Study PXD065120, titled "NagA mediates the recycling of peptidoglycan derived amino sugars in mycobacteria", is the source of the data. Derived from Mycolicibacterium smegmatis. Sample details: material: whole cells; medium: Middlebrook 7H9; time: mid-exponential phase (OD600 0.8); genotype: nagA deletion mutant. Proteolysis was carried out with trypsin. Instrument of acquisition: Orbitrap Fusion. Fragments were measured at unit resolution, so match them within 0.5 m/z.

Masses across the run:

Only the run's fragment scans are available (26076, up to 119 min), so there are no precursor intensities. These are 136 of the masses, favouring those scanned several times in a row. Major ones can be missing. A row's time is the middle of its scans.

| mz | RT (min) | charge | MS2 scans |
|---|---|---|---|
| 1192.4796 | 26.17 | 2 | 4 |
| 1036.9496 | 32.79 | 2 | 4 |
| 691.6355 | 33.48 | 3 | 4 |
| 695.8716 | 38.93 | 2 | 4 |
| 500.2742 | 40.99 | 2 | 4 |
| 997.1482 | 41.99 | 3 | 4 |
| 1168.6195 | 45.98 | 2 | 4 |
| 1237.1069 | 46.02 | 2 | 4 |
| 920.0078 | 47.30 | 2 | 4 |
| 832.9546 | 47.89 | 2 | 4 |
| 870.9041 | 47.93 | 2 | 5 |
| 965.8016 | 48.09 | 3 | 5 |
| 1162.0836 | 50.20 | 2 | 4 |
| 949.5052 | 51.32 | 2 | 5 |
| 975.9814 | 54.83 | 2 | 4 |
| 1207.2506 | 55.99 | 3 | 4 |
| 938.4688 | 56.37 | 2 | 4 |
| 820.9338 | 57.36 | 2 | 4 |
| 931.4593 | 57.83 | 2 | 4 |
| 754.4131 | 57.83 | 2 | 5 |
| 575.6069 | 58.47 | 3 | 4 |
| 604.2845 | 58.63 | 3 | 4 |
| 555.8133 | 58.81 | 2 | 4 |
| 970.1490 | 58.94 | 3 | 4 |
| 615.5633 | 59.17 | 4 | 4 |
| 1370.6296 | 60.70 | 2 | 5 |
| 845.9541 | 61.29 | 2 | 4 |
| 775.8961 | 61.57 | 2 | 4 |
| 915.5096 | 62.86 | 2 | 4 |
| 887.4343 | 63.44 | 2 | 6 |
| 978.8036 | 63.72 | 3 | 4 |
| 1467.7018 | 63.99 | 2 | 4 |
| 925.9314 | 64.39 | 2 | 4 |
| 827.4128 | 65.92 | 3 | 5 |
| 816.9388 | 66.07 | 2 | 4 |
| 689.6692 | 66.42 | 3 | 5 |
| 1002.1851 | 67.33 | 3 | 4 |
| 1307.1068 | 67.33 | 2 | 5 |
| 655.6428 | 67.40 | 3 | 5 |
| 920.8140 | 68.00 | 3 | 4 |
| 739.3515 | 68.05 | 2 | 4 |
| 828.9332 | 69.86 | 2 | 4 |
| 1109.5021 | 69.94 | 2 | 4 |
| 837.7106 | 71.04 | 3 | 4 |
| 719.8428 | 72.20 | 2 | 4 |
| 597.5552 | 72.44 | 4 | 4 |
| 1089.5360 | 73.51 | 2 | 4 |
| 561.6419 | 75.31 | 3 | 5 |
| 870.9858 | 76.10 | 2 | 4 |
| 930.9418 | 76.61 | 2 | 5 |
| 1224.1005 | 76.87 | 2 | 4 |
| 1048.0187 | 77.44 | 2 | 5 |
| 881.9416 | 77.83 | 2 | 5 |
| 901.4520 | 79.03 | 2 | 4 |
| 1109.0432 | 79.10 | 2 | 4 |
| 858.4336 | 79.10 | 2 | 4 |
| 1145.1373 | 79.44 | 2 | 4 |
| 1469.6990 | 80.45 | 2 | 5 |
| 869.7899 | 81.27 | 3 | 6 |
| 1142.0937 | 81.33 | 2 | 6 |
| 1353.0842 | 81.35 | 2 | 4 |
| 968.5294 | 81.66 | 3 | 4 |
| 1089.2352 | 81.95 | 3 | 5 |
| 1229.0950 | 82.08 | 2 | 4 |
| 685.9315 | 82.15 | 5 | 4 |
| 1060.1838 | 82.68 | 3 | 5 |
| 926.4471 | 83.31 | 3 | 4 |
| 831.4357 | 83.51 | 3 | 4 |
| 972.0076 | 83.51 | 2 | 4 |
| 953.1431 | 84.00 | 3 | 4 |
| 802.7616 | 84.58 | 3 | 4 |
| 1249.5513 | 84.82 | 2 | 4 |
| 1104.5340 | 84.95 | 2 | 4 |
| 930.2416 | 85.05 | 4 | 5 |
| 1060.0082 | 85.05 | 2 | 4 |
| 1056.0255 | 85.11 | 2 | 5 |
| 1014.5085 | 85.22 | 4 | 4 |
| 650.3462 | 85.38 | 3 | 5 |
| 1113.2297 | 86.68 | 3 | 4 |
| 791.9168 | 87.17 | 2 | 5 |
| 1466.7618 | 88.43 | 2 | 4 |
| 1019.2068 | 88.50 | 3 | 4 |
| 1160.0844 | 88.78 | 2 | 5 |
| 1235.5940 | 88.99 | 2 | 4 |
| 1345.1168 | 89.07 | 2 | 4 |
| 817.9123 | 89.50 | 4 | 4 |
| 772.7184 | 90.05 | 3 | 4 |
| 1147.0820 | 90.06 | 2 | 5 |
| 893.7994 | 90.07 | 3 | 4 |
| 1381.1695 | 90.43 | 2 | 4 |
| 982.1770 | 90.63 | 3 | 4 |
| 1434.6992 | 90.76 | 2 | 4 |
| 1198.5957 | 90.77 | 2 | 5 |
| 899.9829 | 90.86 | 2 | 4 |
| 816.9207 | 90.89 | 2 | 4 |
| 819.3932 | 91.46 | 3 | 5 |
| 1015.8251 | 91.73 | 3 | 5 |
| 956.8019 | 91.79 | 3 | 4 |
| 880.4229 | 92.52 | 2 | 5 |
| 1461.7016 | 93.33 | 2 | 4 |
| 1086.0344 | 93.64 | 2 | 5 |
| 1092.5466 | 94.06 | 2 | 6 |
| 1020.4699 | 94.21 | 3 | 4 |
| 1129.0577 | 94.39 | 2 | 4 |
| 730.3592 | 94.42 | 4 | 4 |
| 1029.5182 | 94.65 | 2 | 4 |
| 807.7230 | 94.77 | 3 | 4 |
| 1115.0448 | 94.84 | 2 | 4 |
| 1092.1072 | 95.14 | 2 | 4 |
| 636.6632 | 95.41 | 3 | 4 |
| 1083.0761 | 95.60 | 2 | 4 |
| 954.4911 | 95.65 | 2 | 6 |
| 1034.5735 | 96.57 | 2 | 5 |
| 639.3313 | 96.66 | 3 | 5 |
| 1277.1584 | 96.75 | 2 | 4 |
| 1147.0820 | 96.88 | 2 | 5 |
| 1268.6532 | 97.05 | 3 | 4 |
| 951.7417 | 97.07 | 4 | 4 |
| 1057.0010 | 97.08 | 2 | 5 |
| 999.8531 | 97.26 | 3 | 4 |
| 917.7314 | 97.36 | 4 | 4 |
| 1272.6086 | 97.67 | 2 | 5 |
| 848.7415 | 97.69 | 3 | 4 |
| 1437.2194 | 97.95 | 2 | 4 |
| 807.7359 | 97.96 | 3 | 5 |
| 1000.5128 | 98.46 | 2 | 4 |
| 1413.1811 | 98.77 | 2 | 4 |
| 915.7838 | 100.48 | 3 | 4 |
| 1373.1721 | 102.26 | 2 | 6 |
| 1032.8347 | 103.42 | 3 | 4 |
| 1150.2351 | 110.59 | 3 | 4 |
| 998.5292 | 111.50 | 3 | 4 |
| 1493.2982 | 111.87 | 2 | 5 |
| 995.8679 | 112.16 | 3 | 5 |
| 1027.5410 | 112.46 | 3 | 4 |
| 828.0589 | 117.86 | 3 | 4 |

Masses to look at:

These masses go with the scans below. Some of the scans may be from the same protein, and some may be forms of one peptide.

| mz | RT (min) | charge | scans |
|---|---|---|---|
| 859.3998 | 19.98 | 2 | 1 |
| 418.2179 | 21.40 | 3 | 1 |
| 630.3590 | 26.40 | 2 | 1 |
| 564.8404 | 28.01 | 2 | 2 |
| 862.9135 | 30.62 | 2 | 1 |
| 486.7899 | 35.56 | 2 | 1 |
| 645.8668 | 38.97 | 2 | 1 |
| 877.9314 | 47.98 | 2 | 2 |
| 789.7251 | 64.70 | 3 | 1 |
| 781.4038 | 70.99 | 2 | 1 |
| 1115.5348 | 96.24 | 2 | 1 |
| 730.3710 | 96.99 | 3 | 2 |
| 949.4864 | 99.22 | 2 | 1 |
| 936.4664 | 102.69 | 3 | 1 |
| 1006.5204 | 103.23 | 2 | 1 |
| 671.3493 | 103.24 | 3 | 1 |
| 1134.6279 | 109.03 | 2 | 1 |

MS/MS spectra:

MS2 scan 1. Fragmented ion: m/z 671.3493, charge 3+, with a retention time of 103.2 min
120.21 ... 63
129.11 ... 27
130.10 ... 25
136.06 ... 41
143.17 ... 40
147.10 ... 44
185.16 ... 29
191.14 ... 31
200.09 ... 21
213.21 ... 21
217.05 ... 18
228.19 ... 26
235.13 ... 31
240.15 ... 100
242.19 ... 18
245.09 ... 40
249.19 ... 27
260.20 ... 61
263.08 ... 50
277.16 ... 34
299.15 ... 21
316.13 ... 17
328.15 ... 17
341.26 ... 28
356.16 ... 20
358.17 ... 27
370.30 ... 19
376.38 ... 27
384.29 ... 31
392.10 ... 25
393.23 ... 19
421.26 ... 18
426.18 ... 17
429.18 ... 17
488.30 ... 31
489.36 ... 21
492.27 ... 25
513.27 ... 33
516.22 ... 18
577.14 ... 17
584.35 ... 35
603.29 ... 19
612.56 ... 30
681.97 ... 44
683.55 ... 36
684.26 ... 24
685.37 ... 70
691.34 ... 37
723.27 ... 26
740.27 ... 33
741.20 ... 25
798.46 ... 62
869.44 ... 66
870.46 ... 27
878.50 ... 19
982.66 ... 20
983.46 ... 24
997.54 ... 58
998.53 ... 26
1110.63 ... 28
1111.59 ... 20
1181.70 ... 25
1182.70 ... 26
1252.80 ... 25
Explained peaks:
ion	m/z
y1 +K	147.10
y2 +L	260.20
y4 +LD	488.30
y5 +D	603.29
y8 +HLE	982.66
y10++ +GL	577.14
y11++ +A	612.56
y13++ +AA	683.55
y14++ +L	740.27
b2 +AA	143.17
b12++	584.35
y1-H2O	129.11
y2-H2O	242.19
y3-NH3	358.17
b5-H2O or b11++	516.22
immonium F	120.21
First choice: AAFDELAAAGLHLEDLDLK
Match probability: 99%
Protein: Acetate kinase (ackA, A0QQK1)

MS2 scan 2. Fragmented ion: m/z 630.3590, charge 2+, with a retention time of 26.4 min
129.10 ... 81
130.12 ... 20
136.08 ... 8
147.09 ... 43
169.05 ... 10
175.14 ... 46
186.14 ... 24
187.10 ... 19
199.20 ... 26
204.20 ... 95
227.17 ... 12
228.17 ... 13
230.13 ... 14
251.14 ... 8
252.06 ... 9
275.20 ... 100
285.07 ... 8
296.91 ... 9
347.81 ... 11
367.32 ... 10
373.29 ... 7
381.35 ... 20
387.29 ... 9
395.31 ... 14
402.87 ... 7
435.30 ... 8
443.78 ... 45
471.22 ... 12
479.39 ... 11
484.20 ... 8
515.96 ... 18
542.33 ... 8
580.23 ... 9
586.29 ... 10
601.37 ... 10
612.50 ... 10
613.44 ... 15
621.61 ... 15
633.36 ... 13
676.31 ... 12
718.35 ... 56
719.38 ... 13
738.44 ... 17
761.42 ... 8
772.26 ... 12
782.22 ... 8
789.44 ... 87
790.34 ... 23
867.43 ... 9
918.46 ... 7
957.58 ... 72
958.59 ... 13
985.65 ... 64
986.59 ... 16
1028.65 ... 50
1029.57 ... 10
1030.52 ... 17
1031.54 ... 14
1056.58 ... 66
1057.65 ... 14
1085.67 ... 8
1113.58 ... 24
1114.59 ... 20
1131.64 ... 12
Explained peaks:
ion	m/z
y1 +K	147.09
y2 +G	204.20
y3 +A	275.20
y5 +PV	471.22
y6 +A	542.33
b2 +II	227.17
b6	718.35
b7 +A	789.44
b8++ +P	443.78
b9 +V	985.65
b10 +A	1056.58
b11 +G	1113.58
y1-H2O	129.10
y2-H2O	186.14
b3-NH3	373.29
b5-NH3	586.29
b9-H2O++	484.20
a2	199.20
a7	761.42
a11	1085.67
p-H2O++	621.61
immonium Y	136.08
b6 iso1	719.38
b7 iso1	790.34
b9 iso1	986.59
b10 iso1	1057.65
b11 iso1	1114.59
First choice: IIYRGDAPVAGK
Match probability: 99%
Protein: phosphoenolpyruvate--glycerone phosphotransferase (MSMEI_2075, I7G5S2)

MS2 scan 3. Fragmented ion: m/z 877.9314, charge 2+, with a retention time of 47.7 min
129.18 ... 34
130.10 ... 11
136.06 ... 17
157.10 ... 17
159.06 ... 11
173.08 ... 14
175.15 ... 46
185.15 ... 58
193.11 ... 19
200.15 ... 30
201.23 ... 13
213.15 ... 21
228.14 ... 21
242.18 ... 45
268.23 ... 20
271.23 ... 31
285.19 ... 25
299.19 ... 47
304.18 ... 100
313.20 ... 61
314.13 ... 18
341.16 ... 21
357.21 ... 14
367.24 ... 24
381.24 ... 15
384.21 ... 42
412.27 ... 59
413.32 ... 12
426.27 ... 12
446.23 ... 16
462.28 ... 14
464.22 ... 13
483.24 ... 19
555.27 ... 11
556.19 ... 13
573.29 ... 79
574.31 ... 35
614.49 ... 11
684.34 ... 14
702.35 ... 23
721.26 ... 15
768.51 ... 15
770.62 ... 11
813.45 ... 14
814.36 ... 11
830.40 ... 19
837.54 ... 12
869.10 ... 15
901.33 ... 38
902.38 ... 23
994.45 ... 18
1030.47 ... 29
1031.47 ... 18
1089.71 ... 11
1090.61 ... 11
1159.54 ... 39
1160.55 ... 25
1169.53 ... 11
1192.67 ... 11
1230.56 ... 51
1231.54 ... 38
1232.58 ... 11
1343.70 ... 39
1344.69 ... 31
Explained peaks:
ion	m/z
y1 +R	175.15
y2 +E	304.18
y5 +PGD	573.29
y6 +E	702.35
y7 +Q	830.40
y8 +A	901.33
y9 +E	1030.47
y10 +E	1159.54
y11 +A	1230.56
y12 +L	1343.70
b2 +IA	185.15
b3 +G	242.18
b4 +A	313.20
b5 +V	412.27
y5-H2O	555.27
y5-NH3	556.19
y6-H2O	684.34
a4	285.19
y1-H2O or a2	157.10
p-H2O++	869.10
b5 iso1	413.32
y5 iso1	574.31
y8 iso1	902.38
y9 iso1	1031.47
y10 iso1	1160.55
y11 iso1	1231.54
y12 iso1	1344.69
First choice: IAGAVLAEEAQEPGDER
Match probability: 99%
Protein: 3-oxoadipate enol-lactone hydrolase/4-carboxymuconolactone decarboxylase (MSMEI_2542, I7FBV6)

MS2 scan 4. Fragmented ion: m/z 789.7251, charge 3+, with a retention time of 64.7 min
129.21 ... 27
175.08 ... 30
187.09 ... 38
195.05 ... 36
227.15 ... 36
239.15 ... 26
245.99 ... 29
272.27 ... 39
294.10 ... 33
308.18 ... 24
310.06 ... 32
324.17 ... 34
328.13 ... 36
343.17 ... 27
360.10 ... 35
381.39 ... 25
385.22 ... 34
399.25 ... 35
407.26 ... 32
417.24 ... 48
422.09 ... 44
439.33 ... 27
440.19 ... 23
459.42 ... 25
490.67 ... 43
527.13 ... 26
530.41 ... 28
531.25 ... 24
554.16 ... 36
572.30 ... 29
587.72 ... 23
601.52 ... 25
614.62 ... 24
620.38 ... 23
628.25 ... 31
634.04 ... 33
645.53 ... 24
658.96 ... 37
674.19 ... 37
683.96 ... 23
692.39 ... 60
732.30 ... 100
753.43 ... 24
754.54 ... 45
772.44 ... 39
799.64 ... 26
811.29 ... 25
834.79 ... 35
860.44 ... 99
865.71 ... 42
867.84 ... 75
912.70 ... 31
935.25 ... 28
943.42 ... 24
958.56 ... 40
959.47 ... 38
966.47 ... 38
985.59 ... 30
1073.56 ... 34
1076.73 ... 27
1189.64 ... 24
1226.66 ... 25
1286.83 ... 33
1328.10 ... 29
Explained peaks:
ion	m/z
y1 +R	175.08
y3 +GQ	360.10
y7	732.30
y9 +AG	860.44
y10 +V	959.47
y12 +ET	1189.64
y14++ +PP	692.39
b2 +TH	239.15
b5 +TVD	554.16
b14++	754.54
y3-NH3	343.17
b12-H2O++	645.53
y5 or y11++	530.41
First choice: THTVDLTDTPPETVAGMAAVGQR
Match probability: 99%
Protein: Histidine triad (HIT) protein (MSMEI_4900, I7GEJ9)

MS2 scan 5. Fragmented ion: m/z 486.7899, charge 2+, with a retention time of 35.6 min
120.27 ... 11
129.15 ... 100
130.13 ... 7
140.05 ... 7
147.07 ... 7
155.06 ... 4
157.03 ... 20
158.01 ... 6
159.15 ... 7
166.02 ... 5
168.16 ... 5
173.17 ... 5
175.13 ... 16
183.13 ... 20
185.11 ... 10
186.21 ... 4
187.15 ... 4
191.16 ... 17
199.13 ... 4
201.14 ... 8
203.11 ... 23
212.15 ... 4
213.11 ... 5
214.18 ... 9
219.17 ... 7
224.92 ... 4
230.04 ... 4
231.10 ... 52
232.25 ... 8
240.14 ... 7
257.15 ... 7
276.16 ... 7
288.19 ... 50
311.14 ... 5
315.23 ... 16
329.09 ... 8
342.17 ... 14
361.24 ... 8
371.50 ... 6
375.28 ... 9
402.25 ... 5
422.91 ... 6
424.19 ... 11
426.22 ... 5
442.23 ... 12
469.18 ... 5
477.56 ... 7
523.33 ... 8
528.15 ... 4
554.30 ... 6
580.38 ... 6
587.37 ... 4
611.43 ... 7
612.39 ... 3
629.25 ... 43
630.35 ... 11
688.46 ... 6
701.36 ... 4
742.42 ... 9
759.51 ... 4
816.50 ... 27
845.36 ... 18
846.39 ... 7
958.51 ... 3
Explained peaks:
ion	m/z
y1 +K	147.07
y2 +E	276.16
y3 +V	375.28
y5 +VL	587.37
y6 +T	688.46
y7 +A	759.51
y8 +G	816.50
b2 +GV	157.03
b3 +G	214.18
y7-NH3	742.42
b7-H2O	580.38
a2	129.15
a4	257.15
First choice: GVGATVLVEK
Match probability: 99%
Protein: phosphoenolpyruvate--glycerone phosphotransferase (MSMEI_2075, I7G5S2)

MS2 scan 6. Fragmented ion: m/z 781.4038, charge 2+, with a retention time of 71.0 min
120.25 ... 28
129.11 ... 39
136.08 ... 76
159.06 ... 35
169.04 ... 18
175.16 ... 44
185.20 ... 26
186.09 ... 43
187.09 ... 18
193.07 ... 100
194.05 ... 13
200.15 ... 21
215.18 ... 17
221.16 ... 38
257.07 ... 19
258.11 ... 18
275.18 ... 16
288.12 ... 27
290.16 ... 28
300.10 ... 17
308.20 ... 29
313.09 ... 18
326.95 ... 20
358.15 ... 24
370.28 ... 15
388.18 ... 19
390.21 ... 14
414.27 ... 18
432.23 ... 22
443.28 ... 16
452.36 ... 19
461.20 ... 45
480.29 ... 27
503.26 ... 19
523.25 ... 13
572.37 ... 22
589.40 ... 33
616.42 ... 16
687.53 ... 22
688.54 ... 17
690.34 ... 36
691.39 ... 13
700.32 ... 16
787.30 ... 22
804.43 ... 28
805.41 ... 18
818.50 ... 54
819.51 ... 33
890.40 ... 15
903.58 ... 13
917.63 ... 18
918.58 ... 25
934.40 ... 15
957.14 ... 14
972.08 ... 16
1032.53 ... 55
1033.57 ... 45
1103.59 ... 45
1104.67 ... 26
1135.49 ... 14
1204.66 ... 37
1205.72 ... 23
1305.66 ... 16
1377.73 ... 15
Explained peaks:
ion	m/z
y1 +R	175.16
y4 +GTV	432.23
y5 +A	503.26
y6 +L	616.42
y7 +A	687.53
y8 +M	818.50
y9 +V	917.63
y10 +D	1032.53
y11 +A	1103.59
y12 +T	1204.66
y13 +T	1305.66
b2 +GQ	186.09
b3 +A	257.07
b4 +T	358.15
y4-H2O	414.27
b2-NH3	169.04
y8 iso1	819.51
y10 iso1	1033.57
y11 iso1	1104.67
y12 iso1	1205.72
First choice: GQATTADVMALAGTVR
Match probability: 99%
Protein: UDP-N-acetylenolpyruvoylglucosamine reductase (murB, A0QQZ3)

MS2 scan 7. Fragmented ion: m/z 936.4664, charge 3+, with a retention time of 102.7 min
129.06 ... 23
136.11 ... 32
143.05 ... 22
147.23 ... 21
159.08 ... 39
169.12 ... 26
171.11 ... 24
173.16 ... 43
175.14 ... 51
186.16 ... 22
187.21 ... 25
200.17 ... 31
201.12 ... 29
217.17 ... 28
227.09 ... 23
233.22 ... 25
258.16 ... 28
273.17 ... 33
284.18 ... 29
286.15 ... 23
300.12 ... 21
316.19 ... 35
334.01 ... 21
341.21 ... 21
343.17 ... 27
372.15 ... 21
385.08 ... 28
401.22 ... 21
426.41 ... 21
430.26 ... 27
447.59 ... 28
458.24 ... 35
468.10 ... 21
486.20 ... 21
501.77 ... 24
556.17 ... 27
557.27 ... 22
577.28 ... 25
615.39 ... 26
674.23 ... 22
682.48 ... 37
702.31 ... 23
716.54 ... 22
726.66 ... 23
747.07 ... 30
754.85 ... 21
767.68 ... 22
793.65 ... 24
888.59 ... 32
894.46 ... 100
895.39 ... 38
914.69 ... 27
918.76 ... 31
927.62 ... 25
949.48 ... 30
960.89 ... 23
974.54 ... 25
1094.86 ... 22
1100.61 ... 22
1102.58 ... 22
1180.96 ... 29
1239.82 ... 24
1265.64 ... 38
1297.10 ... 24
Explained peaks:
ion	m/z
y1 +R	175.14
y4 +AAL	430.26
y5++ +D	273.17
y6 +H	682.48
y8 +PD	894.46
y13	1265.64
y15++ +EI	754.85
y19++	960.89
b2 +PA	169.12
b7	702.31
b9 +AD	888.59
y3-H2O	341.21
y8 iso1	895.39
First choice: PASGEFLADGIIEEIGSGAVPDHDAALR
Match probability: 90%
Protein: Acetate kinase (ackA, A0QQK1)

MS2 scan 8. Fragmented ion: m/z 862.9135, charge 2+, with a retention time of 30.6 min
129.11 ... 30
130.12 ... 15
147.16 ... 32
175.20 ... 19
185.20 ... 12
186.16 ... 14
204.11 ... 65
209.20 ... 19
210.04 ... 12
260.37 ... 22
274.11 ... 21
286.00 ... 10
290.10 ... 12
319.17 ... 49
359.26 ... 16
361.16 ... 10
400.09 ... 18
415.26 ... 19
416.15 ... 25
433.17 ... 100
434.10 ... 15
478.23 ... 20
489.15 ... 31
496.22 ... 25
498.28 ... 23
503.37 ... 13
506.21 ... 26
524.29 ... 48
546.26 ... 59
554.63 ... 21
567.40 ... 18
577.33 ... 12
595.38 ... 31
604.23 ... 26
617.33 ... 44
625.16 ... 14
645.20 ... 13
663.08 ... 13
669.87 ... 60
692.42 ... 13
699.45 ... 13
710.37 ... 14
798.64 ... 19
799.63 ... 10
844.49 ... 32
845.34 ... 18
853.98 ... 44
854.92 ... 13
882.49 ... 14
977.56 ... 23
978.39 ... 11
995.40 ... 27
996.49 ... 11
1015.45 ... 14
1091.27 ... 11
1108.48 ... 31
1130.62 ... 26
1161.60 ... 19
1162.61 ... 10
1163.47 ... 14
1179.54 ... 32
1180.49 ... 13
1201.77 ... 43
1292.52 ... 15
Explained peaks:
ion	m/z
y1 +K	147.16
y2 +G	204.11
y3 +D	319.17
y4 +N	433.17
y5 +I	546.26
y6 +A	617.33
y8 +NI	844.49
y10 +GN	1015.45
y11 +D	1130.62
y12 +A	1201.77
y13++ +H	669.87
y16++ +SGL	798.64
b3 +ESG	274.11
b5 +LH	524.29
b6 +A	595.38
b7 +D	710.37
b10 +GNN	995.40
b10++	498.28
b11 +I	1108.48
b12 +A	1179.54
b13 +I	1292.52
y1-H2O	129.11
y2-H2O	186.16
y4-H2O	415.26
y4-NH3	416.15
b5-H2O	506.21
b6-H2O	577.33
b12-H2O	1161.60
a4	359.26
a5	496.22
p-H2O++	853.98
y4 iso1	434.10
y8 iso1	845.34
b10 iso1	996.49
b12-H2O iso1	1162.61
b12 iso1	1180.49
First choice: ESGLHADGNNIAINDGK
Match probability: 99%
Protein: Histidine triad (HIT) protein (MSMEI_4900, I7GEJ9)

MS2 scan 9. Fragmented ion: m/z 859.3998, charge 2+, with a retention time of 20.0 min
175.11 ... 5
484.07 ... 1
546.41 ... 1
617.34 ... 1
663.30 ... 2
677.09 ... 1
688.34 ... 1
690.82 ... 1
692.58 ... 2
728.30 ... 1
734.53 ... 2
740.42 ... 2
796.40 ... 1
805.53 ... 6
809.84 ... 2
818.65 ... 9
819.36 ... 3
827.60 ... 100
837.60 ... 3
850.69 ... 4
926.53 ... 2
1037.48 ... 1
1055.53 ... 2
Explained peaks:
ion	m/z
y1 +R	175.11
y6	617.34
b5	663.30
y10-H2O	1037.48
p-H2O++	850.69
First choice: [Acetyl]-TTM[Oxidation]RDETHAAGSQVR
Match probability: 90%
Protein: 3-oxoadipate enol-lactone hydrolase/4-carboxymuconolactone decarboxylase (MSMEI_2542, I7FBV6)

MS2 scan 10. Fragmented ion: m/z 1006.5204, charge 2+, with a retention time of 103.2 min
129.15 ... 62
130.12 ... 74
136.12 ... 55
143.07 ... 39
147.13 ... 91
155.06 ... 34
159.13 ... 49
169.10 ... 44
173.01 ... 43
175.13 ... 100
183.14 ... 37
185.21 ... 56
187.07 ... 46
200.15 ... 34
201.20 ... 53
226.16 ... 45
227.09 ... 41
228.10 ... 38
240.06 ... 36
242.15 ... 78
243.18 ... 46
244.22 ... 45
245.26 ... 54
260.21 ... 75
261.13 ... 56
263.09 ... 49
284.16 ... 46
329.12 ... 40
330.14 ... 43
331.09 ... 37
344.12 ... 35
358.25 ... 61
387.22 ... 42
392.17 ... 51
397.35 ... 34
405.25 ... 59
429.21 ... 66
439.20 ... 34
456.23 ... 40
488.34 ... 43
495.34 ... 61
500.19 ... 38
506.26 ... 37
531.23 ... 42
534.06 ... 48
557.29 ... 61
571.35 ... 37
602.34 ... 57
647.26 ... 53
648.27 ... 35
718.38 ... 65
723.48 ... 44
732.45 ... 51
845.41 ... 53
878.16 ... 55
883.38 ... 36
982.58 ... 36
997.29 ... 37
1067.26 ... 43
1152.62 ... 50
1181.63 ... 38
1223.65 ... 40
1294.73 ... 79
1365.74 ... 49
The same neutral mass as scan 1, at another charge and at about the same time. Shared peaks include that scan's b2, y1, y2, y4 and y8.
Explained peaks:
ion	m/z
y1 +K	147.13
y2 +L	260.21
y4 +LD	488.34
y6 +ED	732.45
y7 +L	845.41
y8 +H	982.58
y10 +GL	1152.62
y11 +A	1223.65
y12 +A	1294.73
y13 +A	1365.74
b2 +AA	143.07
b4 +FD	405.25
b6 +EL	647.26
b7 +A	718.38
y1-H2O	129.15
y2-H2O	242.15
b4-H2O	387.22
p-H2O++	997.29
First choice: AAFDELAAAGLHLEDLDLK
Match probability: 99%
Protein: Acetate kinase (ackA, A0QQK1)

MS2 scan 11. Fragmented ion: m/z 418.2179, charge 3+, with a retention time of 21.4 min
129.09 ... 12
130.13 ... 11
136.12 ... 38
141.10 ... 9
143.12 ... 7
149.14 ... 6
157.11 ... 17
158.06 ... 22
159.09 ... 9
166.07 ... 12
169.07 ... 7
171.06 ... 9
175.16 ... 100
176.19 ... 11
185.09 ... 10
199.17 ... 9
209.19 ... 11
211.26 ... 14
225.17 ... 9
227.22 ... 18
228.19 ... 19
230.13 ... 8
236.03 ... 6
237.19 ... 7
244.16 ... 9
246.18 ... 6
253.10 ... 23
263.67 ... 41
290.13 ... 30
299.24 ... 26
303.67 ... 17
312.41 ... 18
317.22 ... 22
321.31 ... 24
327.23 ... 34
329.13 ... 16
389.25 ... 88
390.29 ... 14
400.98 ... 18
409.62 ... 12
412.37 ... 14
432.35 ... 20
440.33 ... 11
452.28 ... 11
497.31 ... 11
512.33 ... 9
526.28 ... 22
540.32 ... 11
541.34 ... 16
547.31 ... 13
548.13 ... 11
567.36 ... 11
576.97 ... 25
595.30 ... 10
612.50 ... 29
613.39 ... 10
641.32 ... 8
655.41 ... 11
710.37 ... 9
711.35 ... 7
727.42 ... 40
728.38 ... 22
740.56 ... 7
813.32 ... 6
Explained peaks:
ion	m/z
y1 +R	175.16
y2 +D	290.13
y3 +V	389.25
y4 +H	526.28
y4++	263.67
y5 +D	641.32
y5++	321.31
y7 +GD	813.32
b2 +RA	228.19
b3 +V	327.23
b4 +L	440.33
b5 +G	497.31
b7 +DD	727.42
y1-H2O	157.11
a3	299.24
y3 iso1	390.29
b7 iso1	728.38
First choice: RAVLGDDHVDR
Match probability: 99%
Protein: 3-oxoadipate enol-lactone hydrolase/4-carboxymuconolactone decarboxylase (MSMEI_2542, I7FBV6)

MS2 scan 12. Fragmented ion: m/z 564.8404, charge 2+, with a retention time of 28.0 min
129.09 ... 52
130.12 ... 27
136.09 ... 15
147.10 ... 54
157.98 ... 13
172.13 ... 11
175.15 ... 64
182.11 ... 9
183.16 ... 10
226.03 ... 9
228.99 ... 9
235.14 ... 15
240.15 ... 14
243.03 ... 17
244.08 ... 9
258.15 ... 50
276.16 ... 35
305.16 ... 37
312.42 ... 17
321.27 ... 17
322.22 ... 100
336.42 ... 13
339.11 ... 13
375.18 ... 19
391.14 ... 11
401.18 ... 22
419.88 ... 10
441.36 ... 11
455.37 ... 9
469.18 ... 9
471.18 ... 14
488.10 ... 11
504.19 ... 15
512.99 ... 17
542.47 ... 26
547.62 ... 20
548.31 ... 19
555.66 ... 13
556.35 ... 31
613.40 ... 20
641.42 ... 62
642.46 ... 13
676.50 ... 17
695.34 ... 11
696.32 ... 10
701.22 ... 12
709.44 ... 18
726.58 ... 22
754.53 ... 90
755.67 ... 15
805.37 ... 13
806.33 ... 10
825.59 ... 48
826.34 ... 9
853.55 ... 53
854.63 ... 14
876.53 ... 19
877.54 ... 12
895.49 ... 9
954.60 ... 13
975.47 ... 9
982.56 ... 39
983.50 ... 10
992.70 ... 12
Relative to scan 5, this peptide measures about 156.10 Da heavier. Shared peaks include that scan's y1, y2 and y3.
Explained peaks:
ion	m/z
y1 +K	147.10
y2 +E	276.16
y3 +V	375.18
b5	441.36
b7 +TV	641.42
b8 +L	754.53
b9 +V	853.55
b10 +E	982.56
y2-H2O	258.15
a1	129.09
a7	613.40
y10-H2O or a10	954.60
b7 iso1	642.46
b8 iso1	755.67
b9 iso1	854.63
b10 iso1	983.50
First choice: RGVGATVLVEK
Match probability: 99%
Protein: phosphoenolpyruvate--glycerone phosphotransferase (MSMEI_2075, I7G5S2)

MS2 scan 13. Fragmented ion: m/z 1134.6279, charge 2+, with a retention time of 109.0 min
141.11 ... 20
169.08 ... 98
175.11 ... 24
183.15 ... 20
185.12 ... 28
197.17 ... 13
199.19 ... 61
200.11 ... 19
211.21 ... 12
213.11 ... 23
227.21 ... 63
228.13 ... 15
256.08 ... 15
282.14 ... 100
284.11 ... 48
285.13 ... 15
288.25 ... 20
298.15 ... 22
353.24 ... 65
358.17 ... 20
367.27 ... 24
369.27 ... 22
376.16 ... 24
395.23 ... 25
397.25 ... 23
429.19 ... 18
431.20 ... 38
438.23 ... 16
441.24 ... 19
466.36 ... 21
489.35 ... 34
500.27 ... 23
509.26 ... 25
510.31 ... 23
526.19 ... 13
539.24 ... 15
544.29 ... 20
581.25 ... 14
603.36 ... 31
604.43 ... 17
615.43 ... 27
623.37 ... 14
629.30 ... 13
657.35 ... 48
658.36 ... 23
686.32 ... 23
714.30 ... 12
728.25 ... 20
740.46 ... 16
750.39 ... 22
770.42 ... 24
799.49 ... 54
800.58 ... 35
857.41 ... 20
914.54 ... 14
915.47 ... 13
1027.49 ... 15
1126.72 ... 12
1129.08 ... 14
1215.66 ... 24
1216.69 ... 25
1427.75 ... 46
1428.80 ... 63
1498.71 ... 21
Explained peaks:
ion	m/z
y1 +R	175.11
y2 +L	288.25
y4 +VL	500.27
y5 +E	629.30
y6 +G	686.32
y7 +I	799.49
y8 +D	914.54
y9 +L	1027.49
y11 +ST	1215.66
y13 +PD	1427.75
y13++	714.30
y14 +A	1498.71
y14++	750.39
b2 +IL	227.21
b4 +FD	489.35
b6 +PA	657.35
b7 +I	770.42
a2	199.19
b6 iso1	658.36
y7 iso1	800.58
First choice: ILFDPAIAPDSTLDIGEVLLR
Match probability: 99%
Protein: Topoisomerase subunit TopoN (topoN, A0QPN2)

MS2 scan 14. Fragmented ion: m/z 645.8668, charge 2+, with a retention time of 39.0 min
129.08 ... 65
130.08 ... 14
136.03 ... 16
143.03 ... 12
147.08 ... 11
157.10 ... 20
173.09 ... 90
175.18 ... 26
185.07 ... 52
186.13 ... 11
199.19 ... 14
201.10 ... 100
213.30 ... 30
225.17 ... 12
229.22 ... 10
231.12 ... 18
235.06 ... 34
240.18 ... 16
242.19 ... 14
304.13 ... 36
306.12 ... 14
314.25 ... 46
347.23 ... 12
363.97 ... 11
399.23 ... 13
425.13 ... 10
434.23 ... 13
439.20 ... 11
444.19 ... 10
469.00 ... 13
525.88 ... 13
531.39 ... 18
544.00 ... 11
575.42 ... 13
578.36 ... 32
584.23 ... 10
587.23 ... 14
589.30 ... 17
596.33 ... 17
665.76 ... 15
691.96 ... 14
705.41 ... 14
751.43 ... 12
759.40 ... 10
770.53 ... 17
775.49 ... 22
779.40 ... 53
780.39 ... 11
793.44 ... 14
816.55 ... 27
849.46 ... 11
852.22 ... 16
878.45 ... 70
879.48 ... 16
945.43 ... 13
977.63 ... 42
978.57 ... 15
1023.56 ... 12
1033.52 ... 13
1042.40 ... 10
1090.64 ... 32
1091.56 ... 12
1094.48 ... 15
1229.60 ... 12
Explained peaks:
ion	m/z
y1 +K	147.08
y3 +SL	347.23
y4 +S	434.23
y6 +GS	578.36
y8 +NS	779.40
y9 +V	878.45
y10 +V	977.63
y11 +L	1090.64
b2 +TV	201.10
b3 +L	314.25
b8	770.53
y1-H2O	129.08
y2-H2O	242.19
a2	173.09
y8 iso1	780.39
y9 iso1	879.48
y10 iso1	978.57
y11 iso1	1091.56
First choice: TVLVVNSGSSSLK
Match probability: 99%
Protein: Acetate kinase (ackA, A0QQK1)

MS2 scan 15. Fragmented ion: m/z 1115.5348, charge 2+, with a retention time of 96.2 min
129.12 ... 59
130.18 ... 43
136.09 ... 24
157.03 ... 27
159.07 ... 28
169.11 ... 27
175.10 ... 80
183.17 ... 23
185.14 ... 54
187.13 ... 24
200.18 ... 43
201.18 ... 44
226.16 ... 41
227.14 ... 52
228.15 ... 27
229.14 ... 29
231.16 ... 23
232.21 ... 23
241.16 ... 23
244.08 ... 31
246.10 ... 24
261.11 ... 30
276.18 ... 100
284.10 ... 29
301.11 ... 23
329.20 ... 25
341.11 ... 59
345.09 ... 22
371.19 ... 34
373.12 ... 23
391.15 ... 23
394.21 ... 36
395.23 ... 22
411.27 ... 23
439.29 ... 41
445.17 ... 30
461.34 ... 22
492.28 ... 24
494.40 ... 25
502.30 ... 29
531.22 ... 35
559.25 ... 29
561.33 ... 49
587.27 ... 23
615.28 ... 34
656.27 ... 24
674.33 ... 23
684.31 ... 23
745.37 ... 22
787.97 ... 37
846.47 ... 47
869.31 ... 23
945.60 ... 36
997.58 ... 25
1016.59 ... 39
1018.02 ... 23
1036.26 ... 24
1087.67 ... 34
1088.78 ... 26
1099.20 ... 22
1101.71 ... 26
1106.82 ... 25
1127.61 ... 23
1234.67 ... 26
Explained peaks:
ion	m/z
y1 +R	175.10
y2 +T	276.18
y3 +D	391.15
y5 +AV	561.33
y6 +L	674.33
y7 +A	745.37
y8 +T	846.47
y9 +V	945.60
y10 +A	1016.59
y11 +A	1087.67
y12 +F	1234.67
y15++ +PQD	787.97
b2 +NE	244.08
b3 +E	373.12
b6 +GPE	656.27
y1-H2O	157.03
b2-H2O	226.16
b2-NH3	227.14
a3	345.09
p-H2O++	1106.82
y11 iso1	1088.78
First choice: NEEGPEPQDFAAVTALAVDTR
Match probability: 99%
Protein: Topoisomerase subunit TopoN (topoN, A0QPN2)

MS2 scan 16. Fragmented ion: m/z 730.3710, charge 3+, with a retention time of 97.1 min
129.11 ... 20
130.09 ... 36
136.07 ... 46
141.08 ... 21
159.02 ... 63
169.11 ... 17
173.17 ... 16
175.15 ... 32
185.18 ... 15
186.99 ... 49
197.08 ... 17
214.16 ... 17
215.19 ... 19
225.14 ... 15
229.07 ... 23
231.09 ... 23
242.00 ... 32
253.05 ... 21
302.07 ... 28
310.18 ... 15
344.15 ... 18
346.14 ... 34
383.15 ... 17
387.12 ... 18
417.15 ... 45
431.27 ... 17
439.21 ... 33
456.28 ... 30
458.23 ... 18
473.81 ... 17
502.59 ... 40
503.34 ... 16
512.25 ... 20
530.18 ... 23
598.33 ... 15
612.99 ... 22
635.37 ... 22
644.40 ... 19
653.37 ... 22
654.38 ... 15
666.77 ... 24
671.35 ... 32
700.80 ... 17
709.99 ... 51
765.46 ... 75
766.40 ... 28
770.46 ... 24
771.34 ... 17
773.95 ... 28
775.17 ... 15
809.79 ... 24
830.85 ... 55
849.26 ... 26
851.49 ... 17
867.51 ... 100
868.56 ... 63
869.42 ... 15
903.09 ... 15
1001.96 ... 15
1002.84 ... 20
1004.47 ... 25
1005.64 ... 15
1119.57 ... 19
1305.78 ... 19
Explained peaks:
ion	m/z
y1 +R	175.15
y4 +PAL	456.28
y6 +NT	671.35
y7 +V	770.46
y8 +P	867.51
y9 +H	1004.47
y9++	502.59
y10 +D	1119.57
y11 +W	1305.78
y12++ +L	709.99
y12+++	473.81
y13++ +Q	773.95
y14++ +L	830.85
y17++ +DDL	1001.96
b2 +AD	186.99
b3 +D	302.07
b4 +D	417.15
b5 +L	530.18
y4-NH3	439.21
y11-H2O++	644.40
b2-H2O	169.11
b5-H2O	512.25
y11++ or y6-H2O	653.37
y8 iso1	868.56
y9 iso1	1005.64
First choice: ADDDLLQLWDHPVNTPALR
Match probability: 99%
Protein: phosphoenolpyruvate--glycerone phosphotransferase (MSMEI_2075, I7G5S2)

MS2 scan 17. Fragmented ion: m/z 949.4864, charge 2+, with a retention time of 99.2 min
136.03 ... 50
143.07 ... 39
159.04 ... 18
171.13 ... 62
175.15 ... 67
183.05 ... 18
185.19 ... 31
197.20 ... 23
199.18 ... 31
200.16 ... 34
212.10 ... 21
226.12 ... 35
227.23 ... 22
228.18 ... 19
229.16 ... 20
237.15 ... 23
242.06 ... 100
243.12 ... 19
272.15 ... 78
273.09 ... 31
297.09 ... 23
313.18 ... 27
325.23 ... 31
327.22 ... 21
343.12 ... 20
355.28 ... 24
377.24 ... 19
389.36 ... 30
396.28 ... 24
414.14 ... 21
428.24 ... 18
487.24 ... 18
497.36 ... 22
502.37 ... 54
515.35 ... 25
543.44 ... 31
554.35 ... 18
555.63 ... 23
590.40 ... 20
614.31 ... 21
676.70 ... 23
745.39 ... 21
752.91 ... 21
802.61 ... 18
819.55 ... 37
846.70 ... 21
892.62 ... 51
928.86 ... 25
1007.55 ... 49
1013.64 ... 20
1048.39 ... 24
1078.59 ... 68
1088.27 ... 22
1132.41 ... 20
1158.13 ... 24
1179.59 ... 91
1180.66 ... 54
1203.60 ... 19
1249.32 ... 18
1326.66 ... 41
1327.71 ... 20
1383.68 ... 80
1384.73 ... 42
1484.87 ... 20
Explained peaks:
ion	m/z
y1 +R	175.15
y3 +IT	389.36
y4 +L	502.37
y6 +QD	745.39
y7 +F	892.62
y8 +D	1007.55
y9 +A	1078.59
y10 +T	1179.59
y10++	590.40
y11 +F	1326.66
y12 +G	1383.68
y13 +T	1484.87
b2 +AV	171.13
b3 +A	242.06
b4 +A	313.18
b5 +T	414.14
b6 +T	515.35
b5-H2O	396.28
b6-H2O	497.36
b7-H2O	554.35
a2	143.07
a6	487.24
y10 iso1	1180.66
y11 iso1	1327.71
y12 iso1	1384.73
First choice: AVAATTGFTADFQDLITR
Match probability: 99%
Protein: 3-oxoadipate enol-lactone hydrolase/4-carboxymuconolactone decarboxylase (MSMEI_2542, I7FBV6)

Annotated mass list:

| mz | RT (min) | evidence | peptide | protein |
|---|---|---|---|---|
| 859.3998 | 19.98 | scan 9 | [Acetyl]-TTM[Oxidation]RDETHAAGSQVR | 3-oxoadipate enol-lactone hydrolase/4-carboxymuconolactone decarboxylase (I7FBV6) |
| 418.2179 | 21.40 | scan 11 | RAVLGDDHVDR | 3-oxoadipate enol-lactone hydrolase/4-carboxymuconolactone decarboxylase (I7FBV6) |
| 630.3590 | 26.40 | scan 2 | IIYRGDAPVAGK | phosphoenolpyruvate--glycerone phosphotransferase (I7G5S2) |
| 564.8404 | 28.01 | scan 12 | RGVGATVLVEK | phosphoenolpyruvate--glycerone phosphotransferase (I7G5S2) |
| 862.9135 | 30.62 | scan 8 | ESGLHADGNNIAINDGK | Histidine triad (HIT) protein (I7GEJ9) |
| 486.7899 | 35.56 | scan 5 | GVGATVLVEK | phosphoenolpyruvate--glycerone phosphotransferase (I7G5S2) |
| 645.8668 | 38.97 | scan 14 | TVLVVNSGSSSLK | ackA |
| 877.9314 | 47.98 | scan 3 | IAGAVLAEEAQEPGDER | 3-oxoadipate enol-lactone hydrolase/4-carboxymuconolactone decarboxylase (I7FBV6) |
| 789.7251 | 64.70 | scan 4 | THTVDLTDTPPETVAGMAAVGQR | Histidine triad (HIT) protein (I7GEJ9) |
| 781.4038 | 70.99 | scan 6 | GQATTADVMALAGTVR | murB |
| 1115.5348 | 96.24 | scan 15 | NEEGPEPQDFAAVTALAVDTR | topoN |
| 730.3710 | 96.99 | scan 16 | ADDDLLQLWDHPVNTPALR | phosphoenolpyruvate--glycerone phosphotransferase (I7G5S2) |
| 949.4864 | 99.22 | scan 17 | AVAATTGFTADFQDLITR | 3-oxoadipate enol-lactone hydrolase/4-carboxymuconolactone decarboxylase (I7FBV6) |
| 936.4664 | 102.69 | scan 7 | PASGEFLADGIIEEIGSGAVPDHDAALR | ackA |
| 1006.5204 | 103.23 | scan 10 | AAFDELAAAGLHLEDLDLK | ackA |
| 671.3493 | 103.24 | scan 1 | AAFDELAAAGLHLEDLDLK | ackA |
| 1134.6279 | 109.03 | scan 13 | ILFDPAIAPDSTLDIGEVLLR | topoN |

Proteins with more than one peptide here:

- Scans 1, 7, 10 and 14: 3 peptides of Acetate kinase (ackA, A0QQK1). These scans cover residues 2-14 and 20-66 of its 376 residues.
- Scans 2, 5, 12 and 16: 4 peptides of phosphoenolpyruvate--glycerone phosphotransferase (MSMEI_2075, I7G5S2). These scans cover residues 34-45, 148-158 and 311-329 of its 332 residues.
- Scans 3, 9, 11 and 17: 4 peptides of 3-oxoadipate enol-lactone hydrolase/4-carboxymuconolactone decarboxylase (MSMEI_2542, I7FBV6). These scans cover residues 2-45 and 118-134 of its 134 residues.
- Scans 4 and 8: 2 peptides of Histidine triad (HIT) protein (MSMEI_4900, I7GEJ9). These scans cover residues 44-66 and 73-89 of its 145 residues.
- Scans 13 and 15: 2 peptides of Topoisomerase subunit TopoN (topoN, A0QPN2). These scans cover residues 208-228 and 360-380 of its 698 residues.